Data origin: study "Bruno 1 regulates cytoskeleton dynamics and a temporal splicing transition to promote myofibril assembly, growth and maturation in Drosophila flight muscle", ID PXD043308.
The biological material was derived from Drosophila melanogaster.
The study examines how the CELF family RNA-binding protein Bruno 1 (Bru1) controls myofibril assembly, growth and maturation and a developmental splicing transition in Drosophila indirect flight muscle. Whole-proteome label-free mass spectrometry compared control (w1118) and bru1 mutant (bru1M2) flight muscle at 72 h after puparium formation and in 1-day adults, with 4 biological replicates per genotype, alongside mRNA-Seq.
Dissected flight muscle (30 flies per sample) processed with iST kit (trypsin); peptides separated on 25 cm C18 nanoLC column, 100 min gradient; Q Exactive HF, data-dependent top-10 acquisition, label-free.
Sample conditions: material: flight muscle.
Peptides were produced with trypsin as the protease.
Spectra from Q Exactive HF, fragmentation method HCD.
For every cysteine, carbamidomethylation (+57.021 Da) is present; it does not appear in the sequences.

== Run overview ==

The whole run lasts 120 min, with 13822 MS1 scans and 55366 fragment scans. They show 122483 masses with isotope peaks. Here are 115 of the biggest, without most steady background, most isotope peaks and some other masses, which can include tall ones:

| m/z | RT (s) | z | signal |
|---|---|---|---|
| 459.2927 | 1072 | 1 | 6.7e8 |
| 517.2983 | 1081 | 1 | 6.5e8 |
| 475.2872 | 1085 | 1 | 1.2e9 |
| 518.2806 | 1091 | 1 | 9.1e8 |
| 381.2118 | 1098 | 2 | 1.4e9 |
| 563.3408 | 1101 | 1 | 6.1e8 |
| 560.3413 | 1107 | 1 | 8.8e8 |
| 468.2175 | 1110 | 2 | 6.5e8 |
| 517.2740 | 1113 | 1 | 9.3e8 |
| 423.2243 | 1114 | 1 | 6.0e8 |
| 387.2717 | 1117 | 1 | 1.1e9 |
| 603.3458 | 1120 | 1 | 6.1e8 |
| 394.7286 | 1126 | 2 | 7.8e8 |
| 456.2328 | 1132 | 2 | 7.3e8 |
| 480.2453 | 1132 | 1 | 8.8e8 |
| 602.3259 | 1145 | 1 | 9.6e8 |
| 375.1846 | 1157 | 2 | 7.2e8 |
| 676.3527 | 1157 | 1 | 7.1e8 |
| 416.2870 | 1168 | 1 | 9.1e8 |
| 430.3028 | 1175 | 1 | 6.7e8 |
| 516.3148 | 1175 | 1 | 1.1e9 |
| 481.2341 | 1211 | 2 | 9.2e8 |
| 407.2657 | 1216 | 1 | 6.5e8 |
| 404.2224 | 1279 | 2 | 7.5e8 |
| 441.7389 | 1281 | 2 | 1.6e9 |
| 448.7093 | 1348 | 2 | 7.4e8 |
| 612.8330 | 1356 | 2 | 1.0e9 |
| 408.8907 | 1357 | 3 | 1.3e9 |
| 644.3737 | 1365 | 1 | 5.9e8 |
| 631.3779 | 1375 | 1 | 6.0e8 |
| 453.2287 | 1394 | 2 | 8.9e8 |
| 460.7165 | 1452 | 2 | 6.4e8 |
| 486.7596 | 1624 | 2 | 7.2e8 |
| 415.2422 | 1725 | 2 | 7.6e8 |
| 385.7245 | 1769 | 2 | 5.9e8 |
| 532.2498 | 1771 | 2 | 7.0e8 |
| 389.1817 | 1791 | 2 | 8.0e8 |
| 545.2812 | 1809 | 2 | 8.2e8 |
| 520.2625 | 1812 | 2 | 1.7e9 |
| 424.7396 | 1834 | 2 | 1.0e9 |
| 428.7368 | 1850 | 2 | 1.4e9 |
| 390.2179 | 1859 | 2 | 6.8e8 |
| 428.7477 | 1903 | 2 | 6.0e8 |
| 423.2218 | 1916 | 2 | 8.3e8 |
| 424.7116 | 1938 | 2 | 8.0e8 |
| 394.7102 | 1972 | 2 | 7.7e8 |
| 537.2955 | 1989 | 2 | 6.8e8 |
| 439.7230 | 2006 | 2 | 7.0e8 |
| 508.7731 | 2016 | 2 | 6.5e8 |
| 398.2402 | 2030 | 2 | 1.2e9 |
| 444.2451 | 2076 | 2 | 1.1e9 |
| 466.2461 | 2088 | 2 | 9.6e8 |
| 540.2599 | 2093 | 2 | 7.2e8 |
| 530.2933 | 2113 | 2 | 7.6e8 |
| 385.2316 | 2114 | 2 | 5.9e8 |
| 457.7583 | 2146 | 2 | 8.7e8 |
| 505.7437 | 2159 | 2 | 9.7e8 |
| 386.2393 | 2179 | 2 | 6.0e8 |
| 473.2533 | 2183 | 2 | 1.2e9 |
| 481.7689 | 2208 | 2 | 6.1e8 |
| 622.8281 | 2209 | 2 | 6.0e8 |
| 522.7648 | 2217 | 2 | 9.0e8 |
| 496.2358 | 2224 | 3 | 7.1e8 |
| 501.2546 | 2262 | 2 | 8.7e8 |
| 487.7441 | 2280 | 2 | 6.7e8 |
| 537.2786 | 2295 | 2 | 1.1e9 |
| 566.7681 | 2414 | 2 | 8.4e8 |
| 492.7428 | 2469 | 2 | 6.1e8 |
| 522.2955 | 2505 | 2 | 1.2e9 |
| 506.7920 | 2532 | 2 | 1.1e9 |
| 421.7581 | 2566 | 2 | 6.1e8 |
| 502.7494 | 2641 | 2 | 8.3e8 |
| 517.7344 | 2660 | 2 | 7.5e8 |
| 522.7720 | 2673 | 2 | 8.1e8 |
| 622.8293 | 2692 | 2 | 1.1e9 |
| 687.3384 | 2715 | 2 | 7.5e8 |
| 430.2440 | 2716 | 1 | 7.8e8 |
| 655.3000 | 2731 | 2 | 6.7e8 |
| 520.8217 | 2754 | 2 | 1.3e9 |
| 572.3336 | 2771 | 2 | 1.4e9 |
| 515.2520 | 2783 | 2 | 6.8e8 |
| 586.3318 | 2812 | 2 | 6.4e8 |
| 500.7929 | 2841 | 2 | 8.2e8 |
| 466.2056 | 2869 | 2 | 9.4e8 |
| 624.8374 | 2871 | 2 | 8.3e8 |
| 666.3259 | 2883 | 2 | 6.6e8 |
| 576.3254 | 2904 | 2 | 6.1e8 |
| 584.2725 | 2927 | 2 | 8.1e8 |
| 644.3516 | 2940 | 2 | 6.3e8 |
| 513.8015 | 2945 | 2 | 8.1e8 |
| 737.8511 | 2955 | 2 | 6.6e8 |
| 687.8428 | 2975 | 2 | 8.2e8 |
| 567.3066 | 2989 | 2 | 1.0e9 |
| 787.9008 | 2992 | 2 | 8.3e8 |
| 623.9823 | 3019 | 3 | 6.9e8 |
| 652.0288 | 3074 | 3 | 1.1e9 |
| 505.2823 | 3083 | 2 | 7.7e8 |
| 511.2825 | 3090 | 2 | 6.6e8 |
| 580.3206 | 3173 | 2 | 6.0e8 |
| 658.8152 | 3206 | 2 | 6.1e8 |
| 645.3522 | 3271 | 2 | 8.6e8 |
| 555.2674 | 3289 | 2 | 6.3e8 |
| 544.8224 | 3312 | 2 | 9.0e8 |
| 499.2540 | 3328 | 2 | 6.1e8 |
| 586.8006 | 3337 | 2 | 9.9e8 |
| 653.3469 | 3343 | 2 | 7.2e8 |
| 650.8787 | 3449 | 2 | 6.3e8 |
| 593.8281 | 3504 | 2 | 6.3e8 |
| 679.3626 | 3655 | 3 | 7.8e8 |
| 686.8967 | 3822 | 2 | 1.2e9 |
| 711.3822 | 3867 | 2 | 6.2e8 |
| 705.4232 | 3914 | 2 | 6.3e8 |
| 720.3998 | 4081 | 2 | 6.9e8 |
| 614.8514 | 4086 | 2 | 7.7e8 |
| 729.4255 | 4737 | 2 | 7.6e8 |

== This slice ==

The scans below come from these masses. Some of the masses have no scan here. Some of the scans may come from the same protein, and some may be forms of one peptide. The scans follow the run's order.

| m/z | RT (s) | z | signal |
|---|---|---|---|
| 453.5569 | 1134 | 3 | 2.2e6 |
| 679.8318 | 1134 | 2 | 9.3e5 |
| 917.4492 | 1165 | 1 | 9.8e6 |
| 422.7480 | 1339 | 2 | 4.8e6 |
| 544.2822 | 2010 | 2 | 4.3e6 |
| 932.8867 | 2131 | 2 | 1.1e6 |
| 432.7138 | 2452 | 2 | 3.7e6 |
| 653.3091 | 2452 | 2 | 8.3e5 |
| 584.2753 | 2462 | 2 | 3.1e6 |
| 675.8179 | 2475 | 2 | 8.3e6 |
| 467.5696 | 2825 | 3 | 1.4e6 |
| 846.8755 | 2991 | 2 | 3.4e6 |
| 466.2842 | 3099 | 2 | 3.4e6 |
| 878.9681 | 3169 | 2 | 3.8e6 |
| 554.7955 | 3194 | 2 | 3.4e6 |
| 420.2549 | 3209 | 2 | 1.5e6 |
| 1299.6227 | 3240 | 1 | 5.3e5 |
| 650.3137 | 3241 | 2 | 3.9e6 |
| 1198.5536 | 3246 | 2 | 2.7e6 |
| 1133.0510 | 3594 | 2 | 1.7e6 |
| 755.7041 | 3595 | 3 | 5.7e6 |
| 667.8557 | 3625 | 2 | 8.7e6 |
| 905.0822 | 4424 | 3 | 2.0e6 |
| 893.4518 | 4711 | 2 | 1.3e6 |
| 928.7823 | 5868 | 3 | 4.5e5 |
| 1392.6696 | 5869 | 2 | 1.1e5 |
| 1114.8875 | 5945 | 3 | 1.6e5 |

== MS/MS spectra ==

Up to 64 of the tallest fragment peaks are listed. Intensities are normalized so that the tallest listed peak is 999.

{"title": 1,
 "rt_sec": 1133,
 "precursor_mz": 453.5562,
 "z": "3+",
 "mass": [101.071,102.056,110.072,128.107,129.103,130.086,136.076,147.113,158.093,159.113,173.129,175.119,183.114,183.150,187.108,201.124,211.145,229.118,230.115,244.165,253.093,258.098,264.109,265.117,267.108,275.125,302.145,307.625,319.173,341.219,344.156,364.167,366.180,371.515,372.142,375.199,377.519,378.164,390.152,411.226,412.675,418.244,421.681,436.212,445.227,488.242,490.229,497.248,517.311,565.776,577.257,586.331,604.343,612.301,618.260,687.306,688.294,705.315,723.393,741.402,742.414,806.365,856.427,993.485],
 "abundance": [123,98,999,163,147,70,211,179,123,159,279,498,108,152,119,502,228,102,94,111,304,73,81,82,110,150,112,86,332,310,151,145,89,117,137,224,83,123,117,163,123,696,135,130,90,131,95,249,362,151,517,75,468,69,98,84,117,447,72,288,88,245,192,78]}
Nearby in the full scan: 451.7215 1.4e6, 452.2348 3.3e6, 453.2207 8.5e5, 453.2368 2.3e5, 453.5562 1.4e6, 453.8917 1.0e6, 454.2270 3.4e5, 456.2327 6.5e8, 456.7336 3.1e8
Interpreted peaks:
175.119	y1 +R
319.173	y3 +SG
418.244	y4 +V
517.311	y5 +V
604.343	y6 +S
741.402	y7 +H
856.427	y8 +D
993.485	y9 +H
497.248	y9^2
565.776	y10^2 +H
377.519	y10^3
229.118	b2 +VE
366.180	b3 +H
618.260	b5 +HD
378.164	b6^2 +H
421.681	b7^2 +S
158.093	y1-NH3
302.145	y3-NH3
586.331	y6-H2O
723.393	y7-H2O
488.242	y9-H2O^2
412.675	b7-H2O^2
201.124	a2
159.113	int(SV-CO)
187.108	int(SV)
253.093	int(HD)
267.108	int(EH)
275.125	int(HH)
390.152	int(HHD)
102.056	immonium E
110.072	immonium H
Top hit: VEHHDHSVVSGR
P(correct): 0.99

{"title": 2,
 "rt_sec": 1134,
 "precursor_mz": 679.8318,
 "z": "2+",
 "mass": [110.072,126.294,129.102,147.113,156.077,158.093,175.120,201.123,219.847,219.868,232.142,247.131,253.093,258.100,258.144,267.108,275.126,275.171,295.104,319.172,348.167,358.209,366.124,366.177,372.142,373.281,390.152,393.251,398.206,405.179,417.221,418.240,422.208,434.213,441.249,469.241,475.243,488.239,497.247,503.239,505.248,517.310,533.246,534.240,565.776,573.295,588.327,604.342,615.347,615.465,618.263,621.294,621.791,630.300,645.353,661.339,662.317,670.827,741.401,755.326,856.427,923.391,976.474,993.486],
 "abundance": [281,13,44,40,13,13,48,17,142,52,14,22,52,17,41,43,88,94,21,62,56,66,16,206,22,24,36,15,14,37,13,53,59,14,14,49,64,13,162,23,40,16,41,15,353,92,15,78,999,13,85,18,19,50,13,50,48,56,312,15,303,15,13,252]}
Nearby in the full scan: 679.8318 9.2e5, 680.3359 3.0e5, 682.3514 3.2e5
The same neutral mass as scan 1, at another charge and at about the same time. The peaks in common include scan 1's y4, y5, y6, y7, y8, y9, y9^2 and y10^2.
Interpreted peaks:
175.120	y1 +R
232.142	y2 +G
319.172	y3 +S
418.240	y4 +V
517.310	y5 +V
604.342	y6 +S
741.401	y7 +H
856.427	y8 +D
993.486	y9 +H
497.247	y9^2
565.776	y10^2 +H
630.300	y11^2 +E
366.177	b3 +VEH
503.239	b4 +H
618.263	b5 +D
755.326	b6 +H
158.093	y1-NH3
488.239	y9-H2O^2
621.294	y11-H2O^2
621.791	y11-NH3^2
348.167	b3-H2O
201.123	a2
475.243	a4
670.827	prec-H2O^2
247.131	int(HH-CO)
253.093	int(HD)
267.108	int(EH)
275.126	int(HH)
390.152	int(HHD)
110.072	immonium H
Top hit: VEHHDHSVVSGR
P(correct): 0.99

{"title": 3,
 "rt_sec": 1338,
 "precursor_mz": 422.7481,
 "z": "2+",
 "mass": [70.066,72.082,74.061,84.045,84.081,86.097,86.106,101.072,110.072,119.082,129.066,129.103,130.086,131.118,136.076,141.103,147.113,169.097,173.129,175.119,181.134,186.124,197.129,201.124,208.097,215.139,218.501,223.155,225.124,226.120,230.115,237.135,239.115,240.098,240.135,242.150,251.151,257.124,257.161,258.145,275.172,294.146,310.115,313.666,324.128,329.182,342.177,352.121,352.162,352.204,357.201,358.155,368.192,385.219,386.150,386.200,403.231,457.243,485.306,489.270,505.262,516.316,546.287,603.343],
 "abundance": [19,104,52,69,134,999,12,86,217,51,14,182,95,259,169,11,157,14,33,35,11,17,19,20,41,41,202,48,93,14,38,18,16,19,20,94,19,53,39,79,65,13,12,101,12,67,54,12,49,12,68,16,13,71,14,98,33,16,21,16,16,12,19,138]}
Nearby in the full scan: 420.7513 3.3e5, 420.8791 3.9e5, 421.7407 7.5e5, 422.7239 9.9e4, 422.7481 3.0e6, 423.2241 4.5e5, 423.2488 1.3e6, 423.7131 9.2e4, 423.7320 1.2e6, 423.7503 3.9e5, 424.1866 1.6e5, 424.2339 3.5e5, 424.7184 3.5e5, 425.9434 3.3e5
Interpreted peaks:
147.113	y1 +K
275.172	y2 +Q
403.231	y3 +Q
516.316	y4 +I
603.343	y5 +S
242.150	b2 +LQ
329.182	b3 +S
129.103	y1-H2O
130.086	y1-NH3
257.161	y2-H2O
258.145	y2-NH3
385.219	y3-H2O
386.200	y3-NH3
357.201	y6-H2O^2
225.124	b2-NH3
173.129	int(SI-CO)
201.124	int(SI)
257.124	int(QQ)
457.243	int(QSIQ)
84.045	immonium Q-NH3
84.081	immonium K-NH3
86.097	immonium L/I
101.072	immonium Q
Top hit: LQSIQQK
P(correct): 0.80

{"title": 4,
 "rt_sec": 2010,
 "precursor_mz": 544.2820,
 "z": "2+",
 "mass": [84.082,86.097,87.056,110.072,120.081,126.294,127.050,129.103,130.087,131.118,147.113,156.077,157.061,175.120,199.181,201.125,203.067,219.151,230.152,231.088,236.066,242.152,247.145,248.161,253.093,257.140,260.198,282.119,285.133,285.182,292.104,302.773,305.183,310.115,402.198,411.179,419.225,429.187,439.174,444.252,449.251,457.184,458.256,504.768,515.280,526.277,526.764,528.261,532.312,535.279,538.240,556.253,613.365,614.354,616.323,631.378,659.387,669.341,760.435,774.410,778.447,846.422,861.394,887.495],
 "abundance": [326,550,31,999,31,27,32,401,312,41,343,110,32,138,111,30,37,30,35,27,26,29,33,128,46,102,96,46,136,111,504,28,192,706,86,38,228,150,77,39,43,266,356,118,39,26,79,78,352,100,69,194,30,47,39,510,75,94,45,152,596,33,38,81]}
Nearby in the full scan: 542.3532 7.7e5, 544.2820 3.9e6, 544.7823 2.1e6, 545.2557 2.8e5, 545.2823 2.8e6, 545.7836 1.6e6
Interpreted peaks:
147.113	y1 +K
248.161	y2 +T
305.183	y3 +G
419.225	y4 +N
532.312	y5 +L
631.378	y6 +V
778.447	y7 +F
458.256	y8^2 +H
310.115	b3 +GDH
457.184	b4 +F
556.253	b5 +V
669.341	b6 +L
129.103	y1-H2O
130.087	y1-NH3
230.152	y2-H2O
402.198	y4-NH3
515.280	y5-NH3
613.365	y6-H2O
614.354	y6-NH3
760.435	y7-H2O
449.251	y8-H2O^2
292.104	b3-H2O
439.174	b4-H2O
538.240	b5-H2O
282.119	a3
429.187	a4
528.261	a5
535.279	prec-H2O^2
219.151	int(FV-CO)
247.145	int(FV)
253.093	int(DH)
257.140	int(HF-CO)
285.133	int(HF)
84.082	immonium K-NH3
86.097	immonium L/I
87.056	immonium N
110.072	immonium H
120.081	immonium F
Top hit: GDHFVLNGTK
P(correct): 0.99

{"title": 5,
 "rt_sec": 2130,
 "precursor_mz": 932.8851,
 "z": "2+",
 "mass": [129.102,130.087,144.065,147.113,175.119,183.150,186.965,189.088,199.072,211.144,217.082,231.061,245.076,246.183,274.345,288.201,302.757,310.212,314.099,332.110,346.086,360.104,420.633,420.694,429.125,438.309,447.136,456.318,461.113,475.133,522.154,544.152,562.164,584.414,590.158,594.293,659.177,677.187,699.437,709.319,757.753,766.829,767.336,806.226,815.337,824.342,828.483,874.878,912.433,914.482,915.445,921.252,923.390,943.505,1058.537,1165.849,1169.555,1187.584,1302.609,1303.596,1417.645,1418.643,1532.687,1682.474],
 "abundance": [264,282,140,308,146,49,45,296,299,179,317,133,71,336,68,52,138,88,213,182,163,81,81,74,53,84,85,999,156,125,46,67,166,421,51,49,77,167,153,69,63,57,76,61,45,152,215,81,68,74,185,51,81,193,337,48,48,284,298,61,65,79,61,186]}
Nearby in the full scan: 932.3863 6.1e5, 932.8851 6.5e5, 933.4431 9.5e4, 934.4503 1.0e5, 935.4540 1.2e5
Interpreted peaks:
147.113	y1 +K
246.183	y2 +V
456.318	y4 +PL
584.414	y5 +K
699.437	y6 +D
828.483	y7 +E
943.505	y8 +D
1058.537	y9 +D
1187.584	y10 +E
594.293	y10^2
1302.609	y11 +D
1417.645	y12 +D
709.319	y12^2
1532.687	y13 +D
766.829	y13^2
824.342	y14^2 +D
874.878	y15^2 +T
217.082	b2 +DT
332.110	b3 +D
447.136	b4 +D
562.164	b5 +D
677.187	b6 +D
806.226	b7 +E
921.252	b8 +D
129.102	y1-H2O
130.087	y1-NH3
438.309	y4-H2O
1169.555	y10-H2O
815.337	y14-H2O^2
199.072	b2-H2O
314.099	b3-H2O
429.125	b4-H2O
544.152	b5-H2O
659.177	b6-H2O
189.088	a2
923.390	prec-H2O^2
183.150	int(PL-CO)
211.144	int(PL)
231.061	int(DD)
245.076	int(DE)
310.212	int(PLV)
346.086	int(DDD)
360.104	int(DDE)
461.113	int(DDDD)
475.133	int(DDDE)
767.336	y13^2 13C
1418.643	y12 13C
Top hit: DTDDDDEDDEDKPLVK picked at isotope +1
P(correct): 0.99

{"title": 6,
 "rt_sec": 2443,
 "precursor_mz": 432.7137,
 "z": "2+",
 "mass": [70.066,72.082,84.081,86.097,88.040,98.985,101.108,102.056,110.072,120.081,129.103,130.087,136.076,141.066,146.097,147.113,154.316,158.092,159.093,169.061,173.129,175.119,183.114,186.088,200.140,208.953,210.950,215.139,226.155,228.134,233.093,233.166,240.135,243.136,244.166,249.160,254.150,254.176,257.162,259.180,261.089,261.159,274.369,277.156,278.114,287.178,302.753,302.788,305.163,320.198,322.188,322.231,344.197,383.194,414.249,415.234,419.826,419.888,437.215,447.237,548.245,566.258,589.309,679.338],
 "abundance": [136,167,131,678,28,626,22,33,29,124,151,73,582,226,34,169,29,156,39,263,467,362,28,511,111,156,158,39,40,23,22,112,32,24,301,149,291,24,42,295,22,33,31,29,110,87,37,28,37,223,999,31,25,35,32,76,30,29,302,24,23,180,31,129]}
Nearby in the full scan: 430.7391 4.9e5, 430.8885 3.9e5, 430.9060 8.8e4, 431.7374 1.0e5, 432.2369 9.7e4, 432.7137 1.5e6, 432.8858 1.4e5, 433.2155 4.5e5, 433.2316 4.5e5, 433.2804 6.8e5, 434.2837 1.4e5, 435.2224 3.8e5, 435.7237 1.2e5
Interpreted peaks:
175.119	y1 +R
322.188	y2 +F
437.215	y3 +D
566.258	y4 +E
679.338	y5 +L
186.088	b2 +AN
305.163	y2-NH3
548.245	y4-H2O
169.061	b2-NH3
158.092	a2
86.097	immonium L/I
88.040	immonium D
102.056	immonium E
120.081	immonium F
Top hit: ANLEDFR
P(correct): 0.98

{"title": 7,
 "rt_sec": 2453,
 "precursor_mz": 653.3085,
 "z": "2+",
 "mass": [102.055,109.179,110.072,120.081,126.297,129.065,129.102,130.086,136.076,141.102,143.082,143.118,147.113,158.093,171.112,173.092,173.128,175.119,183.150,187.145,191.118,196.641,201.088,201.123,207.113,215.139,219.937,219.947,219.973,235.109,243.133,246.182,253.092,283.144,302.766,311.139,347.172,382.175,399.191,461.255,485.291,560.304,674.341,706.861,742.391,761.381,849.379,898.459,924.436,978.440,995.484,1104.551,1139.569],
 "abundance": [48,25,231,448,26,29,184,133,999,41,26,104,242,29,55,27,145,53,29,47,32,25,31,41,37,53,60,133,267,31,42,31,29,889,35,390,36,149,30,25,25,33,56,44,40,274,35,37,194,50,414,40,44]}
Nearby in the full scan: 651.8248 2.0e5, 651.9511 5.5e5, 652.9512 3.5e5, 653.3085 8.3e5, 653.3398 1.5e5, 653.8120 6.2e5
Interpreted peaks:
147.113	y1 +K
246.182	y2 +V
560.304	y5 +GQE
674.341	y6 +N
761.381	y7 +S
924.436	y8 +Y
995.484	y9 +A
311.139	b2 +YF
382.175	b3 +A
129.102	y1-H2O
130.086	y1-NH3
978.440	y9-NH3
283.144	a2
207.113	int(AY-CO)
235.109	int(AY)
102.055	immonium E
120.081	immonium F
136.076	immonium Y
Top hit: YFAYSNGQEVK
P(correct): 0.99

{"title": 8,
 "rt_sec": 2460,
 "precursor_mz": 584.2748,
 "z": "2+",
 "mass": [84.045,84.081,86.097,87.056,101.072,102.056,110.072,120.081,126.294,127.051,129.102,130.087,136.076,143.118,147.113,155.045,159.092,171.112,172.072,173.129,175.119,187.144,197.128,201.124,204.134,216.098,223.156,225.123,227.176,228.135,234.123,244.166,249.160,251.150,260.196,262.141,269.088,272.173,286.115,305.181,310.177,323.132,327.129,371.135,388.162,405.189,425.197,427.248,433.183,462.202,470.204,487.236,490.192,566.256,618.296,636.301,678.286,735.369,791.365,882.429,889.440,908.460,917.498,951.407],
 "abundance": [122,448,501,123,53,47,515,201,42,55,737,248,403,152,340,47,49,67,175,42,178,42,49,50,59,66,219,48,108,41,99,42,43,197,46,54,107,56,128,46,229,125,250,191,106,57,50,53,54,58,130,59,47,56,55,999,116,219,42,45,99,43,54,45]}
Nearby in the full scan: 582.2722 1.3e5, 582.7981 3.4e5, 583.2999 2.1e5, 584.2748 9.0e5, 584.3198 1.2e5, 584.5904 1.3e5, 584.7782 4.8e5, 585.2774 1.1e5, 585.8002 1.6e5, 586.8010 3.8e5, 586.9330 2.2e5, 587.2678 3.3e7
Interpreted peaks:
147.113	y1 +K
310.177	y2 +Y
636.301	y5 +PND
735.369	y6 +V
882.429	y7 +F
172.072	b2 +GN
286.115	b3 +N
433.183	b4 +F
129.102	y1-H2O
130.087	y1-NH3
618.296	y5-H2O
155.045	b2-NH3
269.088	b3-NH3
405.189	a4
327.129	int(PND)
490.192	int(PNDY)
84.081	immonium K-NH3
87.056	immonium N
120.081	immonium F
136.076	immonium Y
Top hit: GNNFVPNDYK
P(correct): 0.99

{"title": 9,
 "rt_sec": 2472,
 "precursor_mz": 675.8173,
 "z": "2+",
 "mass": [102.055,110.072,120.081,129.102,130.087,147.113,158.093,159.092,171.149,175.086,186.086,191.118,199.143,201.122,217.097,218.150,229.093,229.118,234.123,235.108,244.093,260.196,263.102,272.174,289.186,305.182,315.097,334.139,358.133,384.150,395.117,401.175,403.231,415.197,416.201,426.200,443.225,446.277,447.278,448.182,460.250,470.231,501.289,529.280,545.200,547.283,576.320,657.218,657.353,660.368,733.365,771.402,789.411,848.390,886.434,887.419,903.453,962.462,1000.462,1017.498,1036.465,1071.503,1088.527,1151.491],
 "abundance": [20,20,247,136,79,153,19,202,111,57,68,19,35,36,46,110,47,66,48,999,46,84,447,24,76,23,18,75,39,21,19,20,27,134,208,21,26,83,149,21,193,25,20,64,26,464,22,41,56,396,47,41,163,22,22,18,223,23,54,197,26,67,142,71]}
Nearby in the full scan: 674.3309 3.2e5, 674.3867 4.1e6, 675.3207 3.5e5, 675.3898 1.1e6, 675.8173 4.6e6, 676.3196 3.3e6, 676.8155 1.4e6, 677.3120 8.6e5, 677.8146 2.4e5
Interpreted peaks:
147.113	y1 +K
218.150	y2 +A
289.186	y3 +A
403.231	y4 +N
460.250	y5 +G
547.283	y6 +S
660.368	y7 +L
789.411	y8 +E
903.453	y9 +N
1017.498	y10 +N
1088.527	y11 +A
263.102	b2 +DF
334.139	b3 +A
448.182	b4 +N
129.102	y1-H2O
130.087	y1-NH3
201.122	y2-NH3
443.225	y5-NH3
771.402	y8-H2O
886.434	y9-NH3
1000.462	y10-NH3
1071.503	y11-NH3
545.200	b5-NH3
235.108	a2
158.093	int(AN-CO)
186.086	int(AN)
229.093	int(NN)
244.093	int(NE)
358.133	int(NNE)
102.055	immonium E
120.081	immonium F
Top hit: DFANNELSGNAAK
P(correct): 0.99

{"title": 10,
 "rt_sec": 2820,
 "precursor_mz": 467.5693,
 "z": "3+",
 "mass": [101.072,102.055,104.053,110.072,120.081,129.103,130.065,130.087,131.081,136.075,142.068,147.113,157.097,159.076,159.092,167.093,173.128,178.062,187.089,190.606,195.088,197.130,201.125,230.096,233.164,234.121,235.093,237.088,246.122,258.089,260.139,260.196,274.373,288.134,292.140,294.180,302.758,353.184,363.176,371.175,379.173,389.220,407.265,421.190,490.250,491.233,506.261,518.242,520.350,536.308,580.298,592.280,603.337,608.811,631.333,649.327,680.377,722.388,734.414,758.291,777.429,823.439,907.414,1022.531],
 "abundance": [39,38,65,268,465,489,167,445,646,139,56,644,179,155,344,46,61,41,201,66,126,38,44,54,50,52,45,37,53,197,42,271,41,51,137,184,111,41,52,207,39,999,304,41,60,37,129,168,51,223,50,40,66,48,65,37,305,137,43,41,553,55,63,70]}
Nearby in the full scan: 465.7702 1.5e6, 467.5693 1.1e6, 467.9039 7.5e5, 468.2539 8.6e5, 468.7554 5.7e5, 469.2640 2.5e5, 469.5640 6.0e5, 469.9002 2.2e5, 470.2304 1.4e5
Interpreted peaks:
147.113	y1 +K
260.196	y2 +L
407.265	y3 +F
536.308	y4 +E
722.388	y5 +W
823.439	y6 +T
1022.531	y8 +AQ
580.298	y9^2 +H
608.811	y10^2 +G
379.173	b4
129.103	y1-H2O
130.087	y1-NH3
353.184	y5-NH3^2
157.097	a2
292.140	int(PGH)
363.176	int(PGHA)
491.233	int(PGHAQ)
592.280	int(PGHAQT)
101.072	immonium Q
102.055	immonium E
110.072	immonium H
120.081	immonium F
159.092	immonium W
Top hit: SPGHAQTWEFLK
P(correct): 0.99

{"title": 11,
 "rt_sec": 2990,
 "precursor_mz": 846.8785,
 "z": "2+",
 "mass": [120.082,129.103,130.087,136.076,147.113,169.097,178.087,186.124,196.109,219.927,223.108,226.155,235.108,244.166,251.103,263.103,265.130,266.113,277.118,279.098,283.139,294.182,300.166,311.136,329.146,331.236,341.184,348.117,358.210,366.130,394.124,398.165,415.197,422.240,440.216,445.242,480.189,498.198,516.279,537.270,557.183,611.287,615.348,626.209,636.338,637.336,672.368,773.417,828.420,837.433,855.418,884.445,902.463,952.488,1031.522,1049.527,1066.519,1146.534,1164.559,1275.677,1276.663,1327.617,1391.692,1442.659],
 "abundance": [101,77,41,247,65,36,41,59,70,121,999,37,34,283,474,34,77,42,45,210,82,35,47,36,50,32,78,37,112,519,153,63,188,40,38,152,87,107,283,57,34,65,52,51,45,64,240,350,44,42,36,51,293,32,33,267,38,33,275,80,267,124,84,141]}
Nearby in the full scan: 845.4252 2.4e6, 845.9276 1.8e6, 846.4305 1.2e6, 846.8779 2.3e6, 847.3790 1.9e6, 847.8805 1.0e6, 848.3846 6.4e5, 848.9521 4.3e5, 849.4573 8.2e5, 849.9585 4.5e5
Interpreted peaks:
147.113	y1 +K
244.166	y2 +P
358.210	y3 +N
445.242	y4 +S
516.279	y5 +A
615.348	y6 +V
672.368	y7 +G
773.417	y8 +T
902.463	y9 +E
1049.527	y10 +F
1164.559	y11 +D
1327.617	y12 +Y
1442.659	y13 +D
251.103	b2 +SY
366.130	b3 +D
129.103	y1-H2O
130.087	y1-NH3
226.155	y2-H2O
341.184	y3-NH3
884.445	y9-H2O
1031.522	y10-H2O
348.117	b3-H2O
626.209	b5-H2O
223.108	a2
235.108	int(DF-CO)
263.103	int(DF)
277.118	int(FE)
279.098	int(YD)
394.124	int(DYD)
120.082	immonium F
136.076	immonium Y
Top hit: SYDYDFETGVASNPK
P(correct): 0.90

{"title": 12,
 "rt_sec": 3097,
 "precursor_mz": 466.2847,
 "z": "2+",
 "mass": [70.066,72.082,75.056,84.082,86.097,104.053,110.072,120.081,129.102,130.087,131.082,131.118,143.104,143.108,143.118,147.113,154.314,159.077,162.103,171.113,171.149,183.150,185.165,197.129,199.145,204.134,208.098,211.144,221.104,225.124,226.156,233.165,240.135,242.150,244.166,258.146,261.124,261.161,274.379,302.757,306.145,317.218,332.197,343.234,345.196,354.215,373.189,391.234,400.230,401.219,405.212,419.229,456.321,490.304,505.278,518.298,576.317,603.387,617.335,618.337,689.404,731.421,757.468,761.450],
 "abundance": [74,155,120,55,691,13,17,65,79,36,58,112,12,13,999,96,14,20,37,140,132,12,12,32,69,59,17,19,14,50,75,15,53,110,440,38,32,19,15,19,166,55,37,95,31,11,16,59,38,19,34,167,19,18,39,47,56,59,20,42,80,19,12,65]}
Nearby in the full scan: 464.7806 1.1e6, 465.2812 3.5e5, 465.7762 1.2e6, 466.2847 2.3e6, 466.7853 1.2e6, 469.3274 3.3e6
Interpreted peaks:
147.113	y1 +K
244.166	y2 +P
343.234	y3 +V
456.321	y4 +I
603.387	y5 +F
761.450	y7 +SA
171.113	b2 +GI
258.146	b3 +S
129.102	y1-H2O
130.087	y1-NH3
226.156	y2-H2O
240.135	b3-H2O
143.118	a2
131.082	int(SA-CO)
159.077	int(SA)
197.129	int(VP)
233.165	int(FI-CO)
261.161	int(FI)
306.145	int(SAF)
332.197	int(AFI)
419.229	int(ISAF)
70.066	immonium P
72.082	immonium V
84.082	immonium K-NH3
86.097	immonium L/I
120.081	immonium F
Top hit: GISAFIVPK
P(correct): 0.99
Probably co-isolated: LQLAGMLGK (2+), giving y2 204.134, b2 242.150, y3 317.218, y5 505.278, y6 576.317, y7 689.404

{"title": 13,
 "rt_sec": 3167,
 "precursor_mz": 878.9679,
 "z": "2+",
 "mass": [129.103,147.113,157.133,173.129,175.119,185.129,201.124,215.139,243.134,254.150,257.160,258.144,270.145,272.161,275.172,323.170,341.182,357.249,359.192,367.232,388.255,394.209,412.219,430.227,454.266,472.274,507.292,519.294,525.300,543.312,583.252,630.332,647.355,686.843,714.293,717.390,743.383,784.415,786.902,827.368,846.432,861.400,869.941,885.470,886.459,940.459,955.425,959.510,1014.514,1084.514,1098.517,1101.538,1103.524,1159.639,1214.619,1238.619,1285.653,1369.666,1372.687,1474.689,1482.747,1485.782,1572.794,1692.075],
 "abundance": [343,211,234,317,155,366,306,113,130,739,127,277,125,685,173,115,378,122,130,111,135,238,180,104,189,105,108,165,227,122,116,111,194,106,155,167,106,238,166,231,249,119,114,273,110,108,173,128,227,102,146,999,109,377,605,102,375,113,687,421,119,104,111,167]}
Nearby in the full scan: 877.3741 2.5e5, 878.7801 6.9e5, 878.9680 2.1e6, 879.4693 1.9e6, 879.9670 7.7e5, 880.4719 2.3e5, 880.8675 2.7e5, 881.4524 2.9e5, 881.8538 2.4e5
Interpreted peaks:
147.113	y1 +K
275.172	y2 +Q
388.255	y3 +L
519.294	y4 +M
647.355	y5 +Q
784.415	y6 +H
885.470	y7 +T
1014.514	y8 +E
1101.538	y9 +S
1214.619	y10 +L
1285.653	y11 +A
1372.687	y12 +S
686.843	y12^2
1485.782	y13 +L
743.383	y13^2
1572.794	y14 +S
786.902	y14^2
185.129	b2 +IA
272.161	b3 +S
472.274	b5 +LS
543.312	b6 +A
1238.619	b12
1369.666	b13 +M
1482.747	b14 +L
129.103	y1-H2O
257.160	y2-H2O
258.144	y2-NH3
630.332	y5-NH3
1084.514	y9-NH3
254.150	b3-H2O
367.232	b4-H2O
454.266	b5-H2O
525.300	b6-H2O
157.133	a2
173.129	int(SL-CO)
201.124	int(SL)
359.192	int(ASLS)
Top hit: IASLSALSETHQMLQK
P(correct): 0.99

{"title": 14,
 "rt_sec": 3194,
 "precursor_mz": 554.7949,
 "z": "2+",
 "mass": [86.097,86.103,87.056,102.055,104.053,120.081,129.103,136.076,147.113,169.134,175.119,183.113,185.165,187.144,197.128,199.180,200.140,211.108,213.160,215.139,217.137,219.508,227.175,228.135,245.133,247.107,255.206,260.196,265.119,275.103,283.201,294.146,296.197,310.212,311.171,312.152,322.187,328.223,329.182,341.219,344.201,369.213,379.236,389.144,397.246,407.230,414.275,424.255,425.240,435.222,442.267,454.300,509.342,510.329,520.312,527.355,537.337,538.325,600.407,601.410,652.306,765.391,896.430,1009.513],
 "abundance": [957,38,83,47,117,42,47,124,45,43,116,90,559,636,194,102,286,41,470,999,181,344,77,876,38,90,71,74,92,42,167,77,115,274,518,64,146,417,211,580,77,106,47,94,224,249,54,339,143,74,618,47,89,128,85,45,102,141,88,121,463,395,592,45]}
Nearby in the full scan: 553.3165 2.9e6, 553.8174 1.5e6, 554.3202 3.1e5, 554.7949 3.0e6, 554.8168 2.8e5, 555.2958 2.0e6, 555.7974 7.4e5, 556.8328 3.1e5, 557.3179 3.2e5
Interpreted peaks:
175.119	y1 +R
322.187	y2 +F
652.306	y5 +SNE
765.391	y6 +I
896.430	y7 +M
1009.513	y8 +L
213.160	b2 +VL
344.201	b3 +M
185.165	a2
86.097	immonium L/I
87.056	immonium N
102.055	immonium E
104.053	immonium M
120.081	immonium F
Top hit: VLMISNEFR
P(correct): 0.99

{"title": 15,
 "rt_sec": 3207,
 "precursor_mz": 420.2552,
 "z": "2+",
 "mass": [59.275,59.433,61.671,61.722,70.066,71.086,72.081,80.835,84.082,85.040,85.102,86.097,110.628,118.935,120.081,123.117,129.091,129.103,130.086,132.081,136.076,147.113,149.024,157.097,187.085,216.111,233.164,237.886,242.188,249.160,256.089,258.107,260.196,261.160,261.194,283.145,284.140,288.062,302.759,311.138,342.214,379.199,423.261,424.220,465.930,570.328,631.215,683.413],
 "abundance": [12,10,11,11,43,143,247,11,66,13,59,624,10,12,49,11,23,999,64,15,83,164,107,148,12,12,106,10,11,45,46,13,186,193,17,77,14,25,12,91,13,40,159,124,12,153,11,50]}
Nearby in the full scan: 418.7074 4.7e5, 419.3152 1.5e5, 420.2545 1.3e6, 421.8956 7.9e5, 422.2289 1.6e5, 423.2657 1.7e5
Interpreted peaks:
147.113	y1 +K
260.196	y2 +L
423.261	y3 +Y
570.328	y4 +F
683.413	y5 +I
157.097	b2 +GV
130.086	y1-NH3
129.103	a2
242.188	a3
233.164	int(IF-CO)
261.160	int(IF)
283.145	int(FY-CO)
311.138	int(FY)
424.220	int(IFY)
72.081	immonium V
84.082	immonium K-NH3
86.097	immonium L/I
120.081	immonium F
136.076	immonium Y
Top hit: GVIFYLK
P(correct): 0.99

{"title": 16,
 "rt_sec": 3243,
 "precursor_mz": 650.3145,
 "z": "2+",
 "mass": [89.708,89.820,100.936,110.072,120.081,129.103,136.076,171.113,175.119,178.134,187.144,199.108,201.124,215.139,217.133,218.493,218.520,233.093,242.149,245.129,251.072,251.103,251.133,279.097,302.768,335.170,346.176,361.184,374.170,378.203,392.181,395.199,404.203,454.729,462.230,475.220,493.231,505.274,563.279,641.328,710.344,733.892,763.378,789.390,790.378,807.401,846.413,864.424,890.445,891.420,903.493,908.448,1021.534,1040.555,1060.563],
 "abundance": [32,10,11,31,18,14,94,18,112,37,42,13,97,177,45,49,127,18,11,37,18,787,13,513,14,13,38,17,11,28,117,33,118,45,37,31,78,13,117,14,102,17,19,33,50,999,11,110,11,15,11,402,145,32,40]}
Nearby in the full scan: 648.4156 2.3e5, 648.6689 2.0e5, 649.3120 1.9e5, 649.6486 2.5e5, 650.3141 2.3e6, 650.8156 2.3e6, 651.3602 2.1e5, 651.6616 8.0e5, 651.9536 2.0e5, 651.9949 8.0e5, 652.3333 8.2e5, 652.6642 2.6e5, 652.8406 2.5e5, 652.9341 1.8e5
Interpreted peaks:
175.119	y1 +R
361.184	y3 +GE
462.230	y4 +T
563.279	y5 +T
710.344	y6 +F
807.401	y7 +P
404.203	y7^2
908.448	y8 +T
454.729	y8^2
1021.534	y9 +I
279.097	b2 +DY
392.181	b3 +I
493.231	b4 +T
789.390	y7-H2O
790.378	y7-NH3
395.199	y7-H2O^2
890.445	y8-H2O
891.420	y8-NH3
374.170	b3-H2O
475.220	b4-H2O
251.103	a2
171.113	int(TP-CO)
187.144	int(IT-CO)
199.108	int(TP)
215.139	int(IT)
217.133	int(PF-CO)
245.129	int(PF)
346.176	int(TPF)
378.203	int(YIT)
120.081	immonium F
136.076	immonium Y
Top hit: DYITPFTTGER
P(correct): 0.99

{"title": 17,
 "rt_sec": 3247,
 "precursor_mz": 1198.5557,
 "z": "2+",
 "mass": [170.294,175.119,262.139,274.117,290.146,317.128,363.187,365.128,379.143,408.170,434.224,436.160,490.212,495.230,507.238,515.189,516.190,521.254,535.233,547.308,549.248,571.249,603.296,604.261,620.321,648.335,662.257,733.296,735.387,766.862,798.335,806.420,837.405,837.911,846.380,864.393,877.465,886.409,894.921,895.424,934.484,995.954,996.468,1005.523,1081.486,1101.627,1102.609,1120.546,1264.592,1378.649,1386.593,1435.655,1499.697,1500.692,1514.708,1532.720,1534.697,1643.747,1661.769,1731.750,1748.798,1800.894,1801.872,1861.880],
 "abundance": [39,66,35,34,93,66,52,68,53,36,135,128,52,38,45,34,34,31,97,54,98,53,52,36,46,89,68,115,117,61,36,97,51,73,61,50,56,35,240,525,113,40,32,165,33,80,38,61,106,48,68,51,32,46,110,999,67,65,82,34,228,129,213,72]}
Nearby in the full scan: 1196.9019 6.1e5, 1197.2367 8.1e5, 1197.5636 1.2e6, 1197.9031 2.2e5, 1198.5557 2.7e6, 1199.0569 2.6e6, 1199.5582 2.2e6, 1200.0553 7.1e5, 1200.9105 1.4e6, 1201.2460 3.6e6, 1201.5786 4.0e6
Interpreted peaks:
262.139	y2 +DK
363.187	y3 +T
434.224	y4 +A
547.308	y5 +I
735.387	y7 +ST
806.420	y8 +A
877.465	y9 +A
934.484	y10 +G
1005.523	y11 +A
1120.546	y12 +D
1264.592	y14 +GS
1378.649	y15 +N
1435.655	y16 +G
1532.720	y17 +P
766.862	y17^2
1661.769	y18 +E
1748.798	y19 +S
1861.880	y20 +L
317.128	b3 +VGC
535.233	b5 +FA
864.393	b8 +LSE
1514.708	y17-H2O
1643.747	y18-H2O
846.380	b8-H2O
507.238	a5
365.128	int(GCF)
379.143	int(CFA)
Top hit: VGCFALSEPGNGSDAGAASTIATDK
P(correct): 0.99

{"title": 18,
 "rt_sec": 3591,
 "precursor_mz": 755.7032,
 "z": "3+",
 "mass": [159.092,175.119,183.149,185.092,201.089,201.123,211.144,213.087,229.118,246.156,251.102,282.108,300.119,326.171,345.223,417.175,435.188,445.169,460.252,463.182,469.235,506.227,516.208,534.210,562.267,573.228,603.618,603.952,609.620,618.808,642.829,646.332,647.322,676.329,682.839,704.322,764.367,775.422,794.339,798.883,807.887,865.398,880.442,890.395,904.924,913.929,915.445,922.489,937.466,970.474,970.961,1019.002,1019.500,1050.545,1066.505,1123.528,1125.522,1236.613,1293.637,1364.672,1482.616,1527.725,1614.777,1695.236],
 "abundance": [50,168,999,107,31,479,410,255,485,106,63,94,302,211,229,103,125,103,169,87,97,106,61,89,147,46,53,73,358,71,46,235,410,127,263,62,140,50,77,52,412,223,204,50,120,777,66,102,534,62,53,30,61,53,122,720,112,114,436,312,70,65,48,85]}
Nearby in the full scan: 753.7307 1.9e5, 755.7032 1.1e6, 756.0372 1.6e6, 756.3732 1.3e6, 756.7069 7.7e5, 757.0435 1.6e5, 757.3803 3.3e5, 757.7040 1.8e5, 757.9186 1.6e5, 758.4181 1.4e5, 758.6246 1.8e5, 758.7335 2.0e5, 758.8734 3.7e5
Interpreted peaks:
175.119	y1 +R
246.156	y2 +A
345.223	y3 +V
460.252	y4 +D
646.332	y5 +W
880.442	y7 +PH
937.466	y8 +G
469.235	y8^2
1066.505	y9 +E
1123.528	y10 +G
562.267	y10^2
1236.613	y11 +L
618.808	y11^2
1293.637	y12 +G
647.322	y12^2
1364.672	y13 +A
682.839	y13^2
1527.725	y14 +Y
764.367	y14^2
1614.777	y15 +S
807.887	y15^2
865.398	y16^2 +D
913.929	y17^2 +P
970.474	y18^2 +L
1019.002	y19^2 +P
229.118	b2 +VE
326.171	b3 +P
798.883	y15-H2O^2
904.924	y17-H2O^2
201.123	a2
183.149	int(PL-CO)
185.092	int(PD-CO)
211.144	int(PL)
213.087	int(PD)
251.102	int(SY)
282.108	int(PDS-H2O)
300.119	int(PDS)
463.182	int(PDSY)
159.092	immonium W
1019.500	y19^2 13C
Top hit: VEPLPDSYAGLGEGPHWDVAR
P(correct): 0.99

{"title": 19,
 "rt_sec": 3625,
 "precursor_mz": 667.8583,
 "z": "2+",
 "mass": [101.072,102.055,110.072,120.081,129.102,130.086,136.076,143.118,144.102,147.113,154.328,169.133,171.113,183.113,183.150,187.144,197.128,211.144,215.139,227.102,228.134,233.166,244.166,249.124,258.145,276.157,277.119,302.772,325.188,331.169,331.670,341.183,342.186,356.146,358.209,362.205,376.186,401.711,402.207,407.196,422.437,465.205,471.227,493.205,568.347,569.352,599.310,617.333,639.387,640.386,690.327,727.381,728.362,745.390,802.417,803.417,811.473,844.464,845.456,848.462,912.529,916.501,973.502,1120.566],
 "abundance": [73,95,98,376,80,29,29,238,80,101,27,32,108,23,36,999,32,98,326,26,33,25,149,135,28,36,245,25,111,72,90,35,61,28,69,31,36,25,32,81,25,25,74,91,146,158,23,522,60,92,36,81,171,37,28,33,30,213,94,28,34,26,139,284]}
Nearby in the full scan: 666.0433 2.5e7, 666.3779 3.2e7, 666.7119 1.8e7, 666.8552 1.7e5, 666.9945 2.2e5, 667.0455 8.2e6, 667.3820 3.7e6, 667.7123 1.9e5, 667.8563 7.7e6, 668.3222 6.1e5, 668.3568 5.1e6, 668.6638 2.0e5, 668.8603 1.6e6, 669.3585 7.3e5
Interpreted peaks:
147.113	y1 +K
276.157	y2 +E
407.196	y3 +M
617.333	y5 +PL
745.390	y6 +Q
844.464	y7 +V
973.502	y8 +E
1120.566	y9 +F
215.139	b2 +TL
362.205	b3 +F
129.102	y1-H2O
130.086	y1-NH3
258.145	y2-H2O
727.381	y6-H2O
728.362	y6-NH3
197.128	b2-H2O
187.144	a2
183.150	int(PL-CO)
211.144	int(PL)
228.134	int(VQ)
249.124	int(FE-CO)
277.119	int(FE)
325.188	int(VQP)
342.186	int(PLM)
376.186	int(FEV)
471.227	int(PLME)
101.072	immonium Q
102.055	immonium E
120.081	immonium F
Top hit: TLFEVQPLMEK
P(correct): 0.99

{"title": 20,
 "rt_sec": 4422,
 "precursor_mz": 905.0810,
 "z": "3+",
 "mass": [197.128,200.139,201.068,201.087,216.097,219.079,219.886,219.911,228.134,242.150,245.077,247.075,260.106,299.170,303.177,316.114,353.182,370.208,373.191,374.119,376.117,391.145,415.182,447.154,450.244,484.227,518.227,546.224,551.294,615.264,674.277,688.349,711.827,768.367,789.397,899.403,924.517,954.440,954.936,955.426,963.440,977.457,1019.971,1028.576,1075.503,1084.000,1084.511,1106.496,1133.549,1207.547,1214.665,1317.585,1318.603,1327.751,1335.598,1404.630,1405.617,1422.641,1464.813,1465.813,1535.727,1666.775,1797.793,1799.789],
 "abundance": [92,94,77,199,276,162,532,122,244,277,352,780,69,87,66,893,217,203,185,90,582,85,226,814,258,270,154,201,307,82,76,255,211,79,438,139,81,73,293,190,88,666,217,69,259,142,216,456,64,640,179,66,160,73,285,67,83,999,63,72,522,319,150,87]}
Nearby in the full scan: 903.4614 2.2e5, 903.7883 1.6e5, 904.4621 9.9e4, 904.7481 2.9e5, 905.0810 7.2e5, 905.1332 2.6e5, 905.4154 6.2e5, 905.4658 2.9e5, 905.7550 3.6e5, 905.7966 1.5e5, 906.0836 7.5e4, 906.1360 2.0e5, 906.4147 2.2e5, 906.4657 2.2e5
Interpreted peaks:
303.177	y2 +QR
450.244	y3 +F
551.294	y4 +T
688.349	y5 +H
789.397	y6 +T
977.457	y8 +GM
1106.496	y9 +E
1207.547	y10 +T
1335.598	y11 +Q
1422.641	y12 +S
711.827	y12^2
1535.727	y13 +L
768.367	y13^2
1666.775	y14 +M
1797.793	y15 +M
899.403	y15^2
963.440	y16^2 +Q
1019.971	y17^2 +L
1084.000	y18^2 +Q
1133.549	y19^2 +V
247.075	b2 +MD
376.117	b3 +E
447.154	b4 +A
546.224	b5 +V
674.277	b6 +Q
1317.585	y11-H2O
1318.603	y11-NH3
1404.630	y12-H2O
1405.617	y12-NH3
954.440	y16-H2O^2
954.936	y16-NH3^2
1075.503	y18-NH3^2
219.079	a2
518.227	a5
200.139	int(VQ-CO)
201.087	int(EA)
216.097	int(SQ)
228.134	int(VQ)
242.150	int(QL)
245.077	int(DE)
260.106	int(QM)
299.170	int(AVQ)
316.114	int(DEA)
370.208	int(QLQ)
373.191	int(LQM)
391.145	int(QMM)
415.182	int(DEAV)
1084.511	y18^2 13C
Top hit: MDEAVQLQMMLSQTEGMTHTFQR picked at isotope +1
P(correct): 0.99

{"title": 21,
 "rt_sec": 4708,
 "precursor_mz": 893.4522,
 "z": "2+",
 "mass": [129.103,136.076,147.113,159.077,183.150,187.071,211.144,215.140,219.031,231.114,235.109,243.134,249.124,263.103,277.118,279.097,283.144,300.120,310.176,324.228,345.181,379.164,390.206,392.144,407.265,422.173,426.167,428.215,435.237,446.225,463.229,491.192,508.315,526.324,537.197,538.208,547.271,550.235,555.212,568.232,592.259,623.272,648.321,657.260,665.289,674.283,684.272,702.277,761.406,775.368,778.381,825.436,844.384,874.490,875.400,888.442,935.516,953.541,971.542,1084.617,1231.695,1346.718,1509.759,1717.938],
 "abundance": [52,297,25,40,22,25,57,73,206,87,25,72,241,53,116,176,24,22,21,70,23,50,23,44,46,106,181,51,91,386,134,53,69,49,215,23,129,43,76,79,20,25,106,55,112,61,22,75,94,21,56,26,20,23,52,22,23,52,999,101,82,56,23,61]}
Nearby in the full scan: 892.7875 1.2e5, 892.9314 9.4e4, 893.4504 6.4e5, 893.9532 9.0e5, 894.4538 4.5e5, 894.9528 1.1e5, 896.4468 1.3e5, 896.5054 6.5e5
Interpreted peaks:
147.113	y1 +K
446.225	y4 +PSD
547.271	y5 +T
648.321	y6 +T
761.406	y7 +L
874.490	y8 +L
971.542	y9 +P
1084.617	y10 +I
1231.695	y11 +F
1346.718	y12 +D
277.118	b2 +EF
555.212	b4 +YD
702.277	b5 +F
129.103	y1-H2O
428.215	y4-H2O
953.541	y9-H2O
422.173	b3-H2O
537.197	b4-H2O
684.272	b5-H2O
249.124	a2
674.283	a5
183.150	int(IP-CO)
211.144	int(IP)
215.140	int(LT)
235.109	int(DF-CO)
263.103	int(DF)
279.097	int(YD)
300.120	int(PSD)
324.228	int(IPL)
426.167	int(FYD)
526.324	int(PLLTT)
136.076	immonium Y
Top hit: EFYDFIPLLTTPSDK
P(correct): 0.99

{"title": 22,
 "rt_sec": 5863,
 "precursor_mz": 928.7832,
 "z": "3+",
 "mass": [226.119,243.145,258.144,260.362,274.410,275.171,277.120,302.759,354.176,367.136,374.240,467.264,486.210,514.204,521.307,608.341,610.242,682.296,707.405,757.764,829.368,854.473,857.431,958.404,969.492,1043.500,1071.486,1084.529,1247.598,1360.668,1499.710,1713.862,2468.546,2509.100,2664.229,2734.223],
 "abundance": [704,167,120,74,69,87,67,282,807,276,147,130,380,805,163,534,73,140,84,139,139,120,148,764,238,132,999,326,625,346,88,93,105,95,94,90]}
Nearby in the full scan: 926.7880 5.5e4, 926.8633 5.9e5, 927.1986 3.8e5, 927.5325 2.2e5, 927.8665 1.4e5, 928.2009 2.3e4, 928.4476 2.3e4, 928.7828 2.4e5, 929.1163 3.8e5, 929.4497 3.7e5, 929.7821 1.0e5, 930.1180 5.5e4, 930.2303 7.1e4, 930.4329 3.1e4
Interpreted peaks:
275.171	y2 +QK
374.240	y3 +V
521.307	y4 +F
608.341	y5 +S
707.405	y6 +V
854.473	y7 +F
969.492	y8 +D
1084.529	y9 +D
1247.598	y10 +Y
1360.668	y11 +L
1713.862	y14 +PQQ
857.431	y14^2
367.136	b4
514.204	b5 +F
682.296	b7 +PA
829.368	b8 +F
958.404	b9 +E
1071.486	b10 +L
258.144	y2-NH3
1043.500	y17-NH3^2
486.210	a5
226.119	int(PQ)
277.120	int(FE)
354.176	int(PQQ)
467.264	int(LPQQ)
Top hit: DGGHFPAFELPQQLYDDFVSFVQK
P(correct): 0.99

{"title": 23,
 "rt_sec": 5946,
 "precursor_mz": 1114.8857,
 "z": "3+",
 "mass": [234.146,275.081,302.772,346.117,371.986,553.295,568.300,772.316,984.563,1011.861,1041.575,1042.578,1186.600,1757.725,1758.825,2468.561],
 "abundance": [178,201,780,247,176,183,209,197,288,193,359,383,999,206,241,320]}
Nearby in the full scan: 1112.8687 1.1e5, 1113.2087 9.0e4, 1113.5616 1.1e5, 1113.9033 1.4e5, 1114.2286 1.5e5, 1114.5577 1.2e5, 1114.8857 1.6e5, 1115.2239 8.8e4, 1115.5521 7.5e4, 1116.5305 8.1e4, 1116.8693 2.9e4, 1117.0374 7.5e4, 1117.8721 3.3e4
Interpreted peaks:
234.146	y2 +SK
1186.600	y11
275.081	b2 +NC
346.117	b3 +A
553.295	int(PGAVEV)
Top hit: NCAYFNPFGNLIALAGFGNLPGAVEVWDVSK picked at isotope +2
P(correct): 0.15
Other candidates: NCAYFNPFGN[Deamidated]LIALAGFGNLPGAVEVWDVSK picked at isotope +1, 0.15; NCAYFNPFGNLIALAGFGN[Deamidated]LPGAVEVWDVSK picked at isotope +1, 0.15; NCAYFN[Deamidated]PFGNLIALAGFGNLPGAVEVWDVSK picked at isotope +1, 0.15

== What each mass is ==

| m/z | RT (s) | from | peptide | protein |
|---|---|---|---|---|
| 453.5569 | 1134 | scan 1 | VEHHDHSVVSGR | AIF |
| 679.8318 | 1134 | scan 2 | VEHHDHSVVSGR | AIF |
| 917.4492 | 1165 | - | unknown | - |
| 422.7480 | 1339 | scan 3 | LQSIQQK (uncertain) | Arc42, if the peptide is right |
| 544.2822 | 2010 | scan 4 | GDHFVLNGTK | Arc42 |
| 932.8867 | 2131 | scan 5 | DTDDDDEDDEDKPLVK picked at isotope +1 | hlk |
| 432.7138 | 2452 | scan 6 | ANLEDFR | Coq9 |
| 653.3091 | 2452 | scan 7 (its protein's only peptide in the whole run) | YFAYSNGQEVK | eIF2A (rests on one peptide) |
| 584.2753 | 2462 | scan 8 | GNNFVPNDYK | hlk |
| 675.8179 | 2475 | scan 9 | DFANNELSGNAAK | Arc42 |
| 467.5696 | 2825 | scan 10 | SPGHAQTWEFLK | Coq9 |
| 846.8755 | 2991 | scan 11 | SYDYDFETGVASNPK | regucalcin-RD |
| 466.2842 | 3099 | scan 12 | GISAFIVPK | Arc42 |
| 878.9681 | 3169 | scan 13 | IASLSALSETHQMLQK | Arc42 |
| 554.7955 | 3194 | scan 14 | VLMISNEFR | AIF |
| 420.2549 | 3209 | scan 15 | GVIFYLK | AIF |
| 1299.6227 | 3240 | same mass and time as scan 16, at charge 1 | DYITPFTTGER | Arc42 |
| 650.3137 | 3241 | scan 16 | DYITPFTTGER | Arc42 |
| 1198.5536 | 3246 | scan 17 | VGCFALSEPGNGSDAGAASTIATDK | Arc42 |
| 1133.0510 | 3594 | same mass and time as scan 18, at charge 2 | VEPLPDSYAGLGEGPHWDVAR | regucalcin-RD |
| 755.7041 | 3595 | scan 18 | VEPLPDSYAGLGEGPHWDVAR | regucalcin-RD |
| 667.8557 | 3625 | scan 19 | TLFEVQPLMEK | regucalcin-RD |
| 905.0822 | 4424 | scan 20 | MDEAVQLQMMLSQTEGMTHTFQR picked at isotope +1 | Coq9 |
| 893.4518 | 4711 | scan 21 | EFYDFIPLLTTPSDK | Jheh2 |
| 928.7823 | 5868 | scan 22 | DGGHFPAFELPQQLYDDFVSFVQK | Jheh2 |
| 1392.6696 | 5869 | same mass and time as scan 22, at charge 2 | DGGHFPAFELPQQLYDDFVSFVQK | Jheh2 |
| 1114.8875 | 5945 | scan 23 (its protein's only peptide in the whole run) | NCAYFNPFGNLIALAGFGNLPGAVEVWDVSK picked at isotope +2 (only a guess) | eIF2A, if the peptide is right (rests on one peptide) |

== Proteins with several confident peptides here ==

- Scans 1, 2, 14 and 15: 3 peptides of Putative apoptosis-inducing factor 1, mitochondrial (AIF, Q9VQ79). These scans cover residues 282-290, 578-589 and 690-696 of its 739 residues.
- Scans 4, 9, 12, 13, 16 and 17: 6 peptides of Short-chain specific acyl-CoA dehydrogenase, mitochondrial (Arc42, Q9VDT1). These scans cover residues 21-36, 40-52, 131-176 and 202-210 of its 405 residues. Scan 3 may belong here too.
- Scans 5 and 8: 2 peptides of Hulk, isoform M (hlk, A0A0B4K7H1). These scans cover residues 1039-1048 and 1113-1128 of its 1193 residues.
- Scans 6, 10 and 20: 3 peptides of Ubiquinone biosynthesis protein COQ9, mitochondrial (Coq9, Q8MKN0). These scans cover residues 50-56, 270-281 and 284-306 of its 326 residues.
- Scans 11, 18 and 19: 3 peptides of Regucalcin (regucalcin-RD, C6TP78). These scans cover residues 26-46, 118-128 and 204-218 of its 324 residues.
- Scans 21 and 22: 2 peptides of Epoxide hydrolase (Jheh2, Q7KB18). These scans cover residues 169-183 and 436-459 of its 463 residues.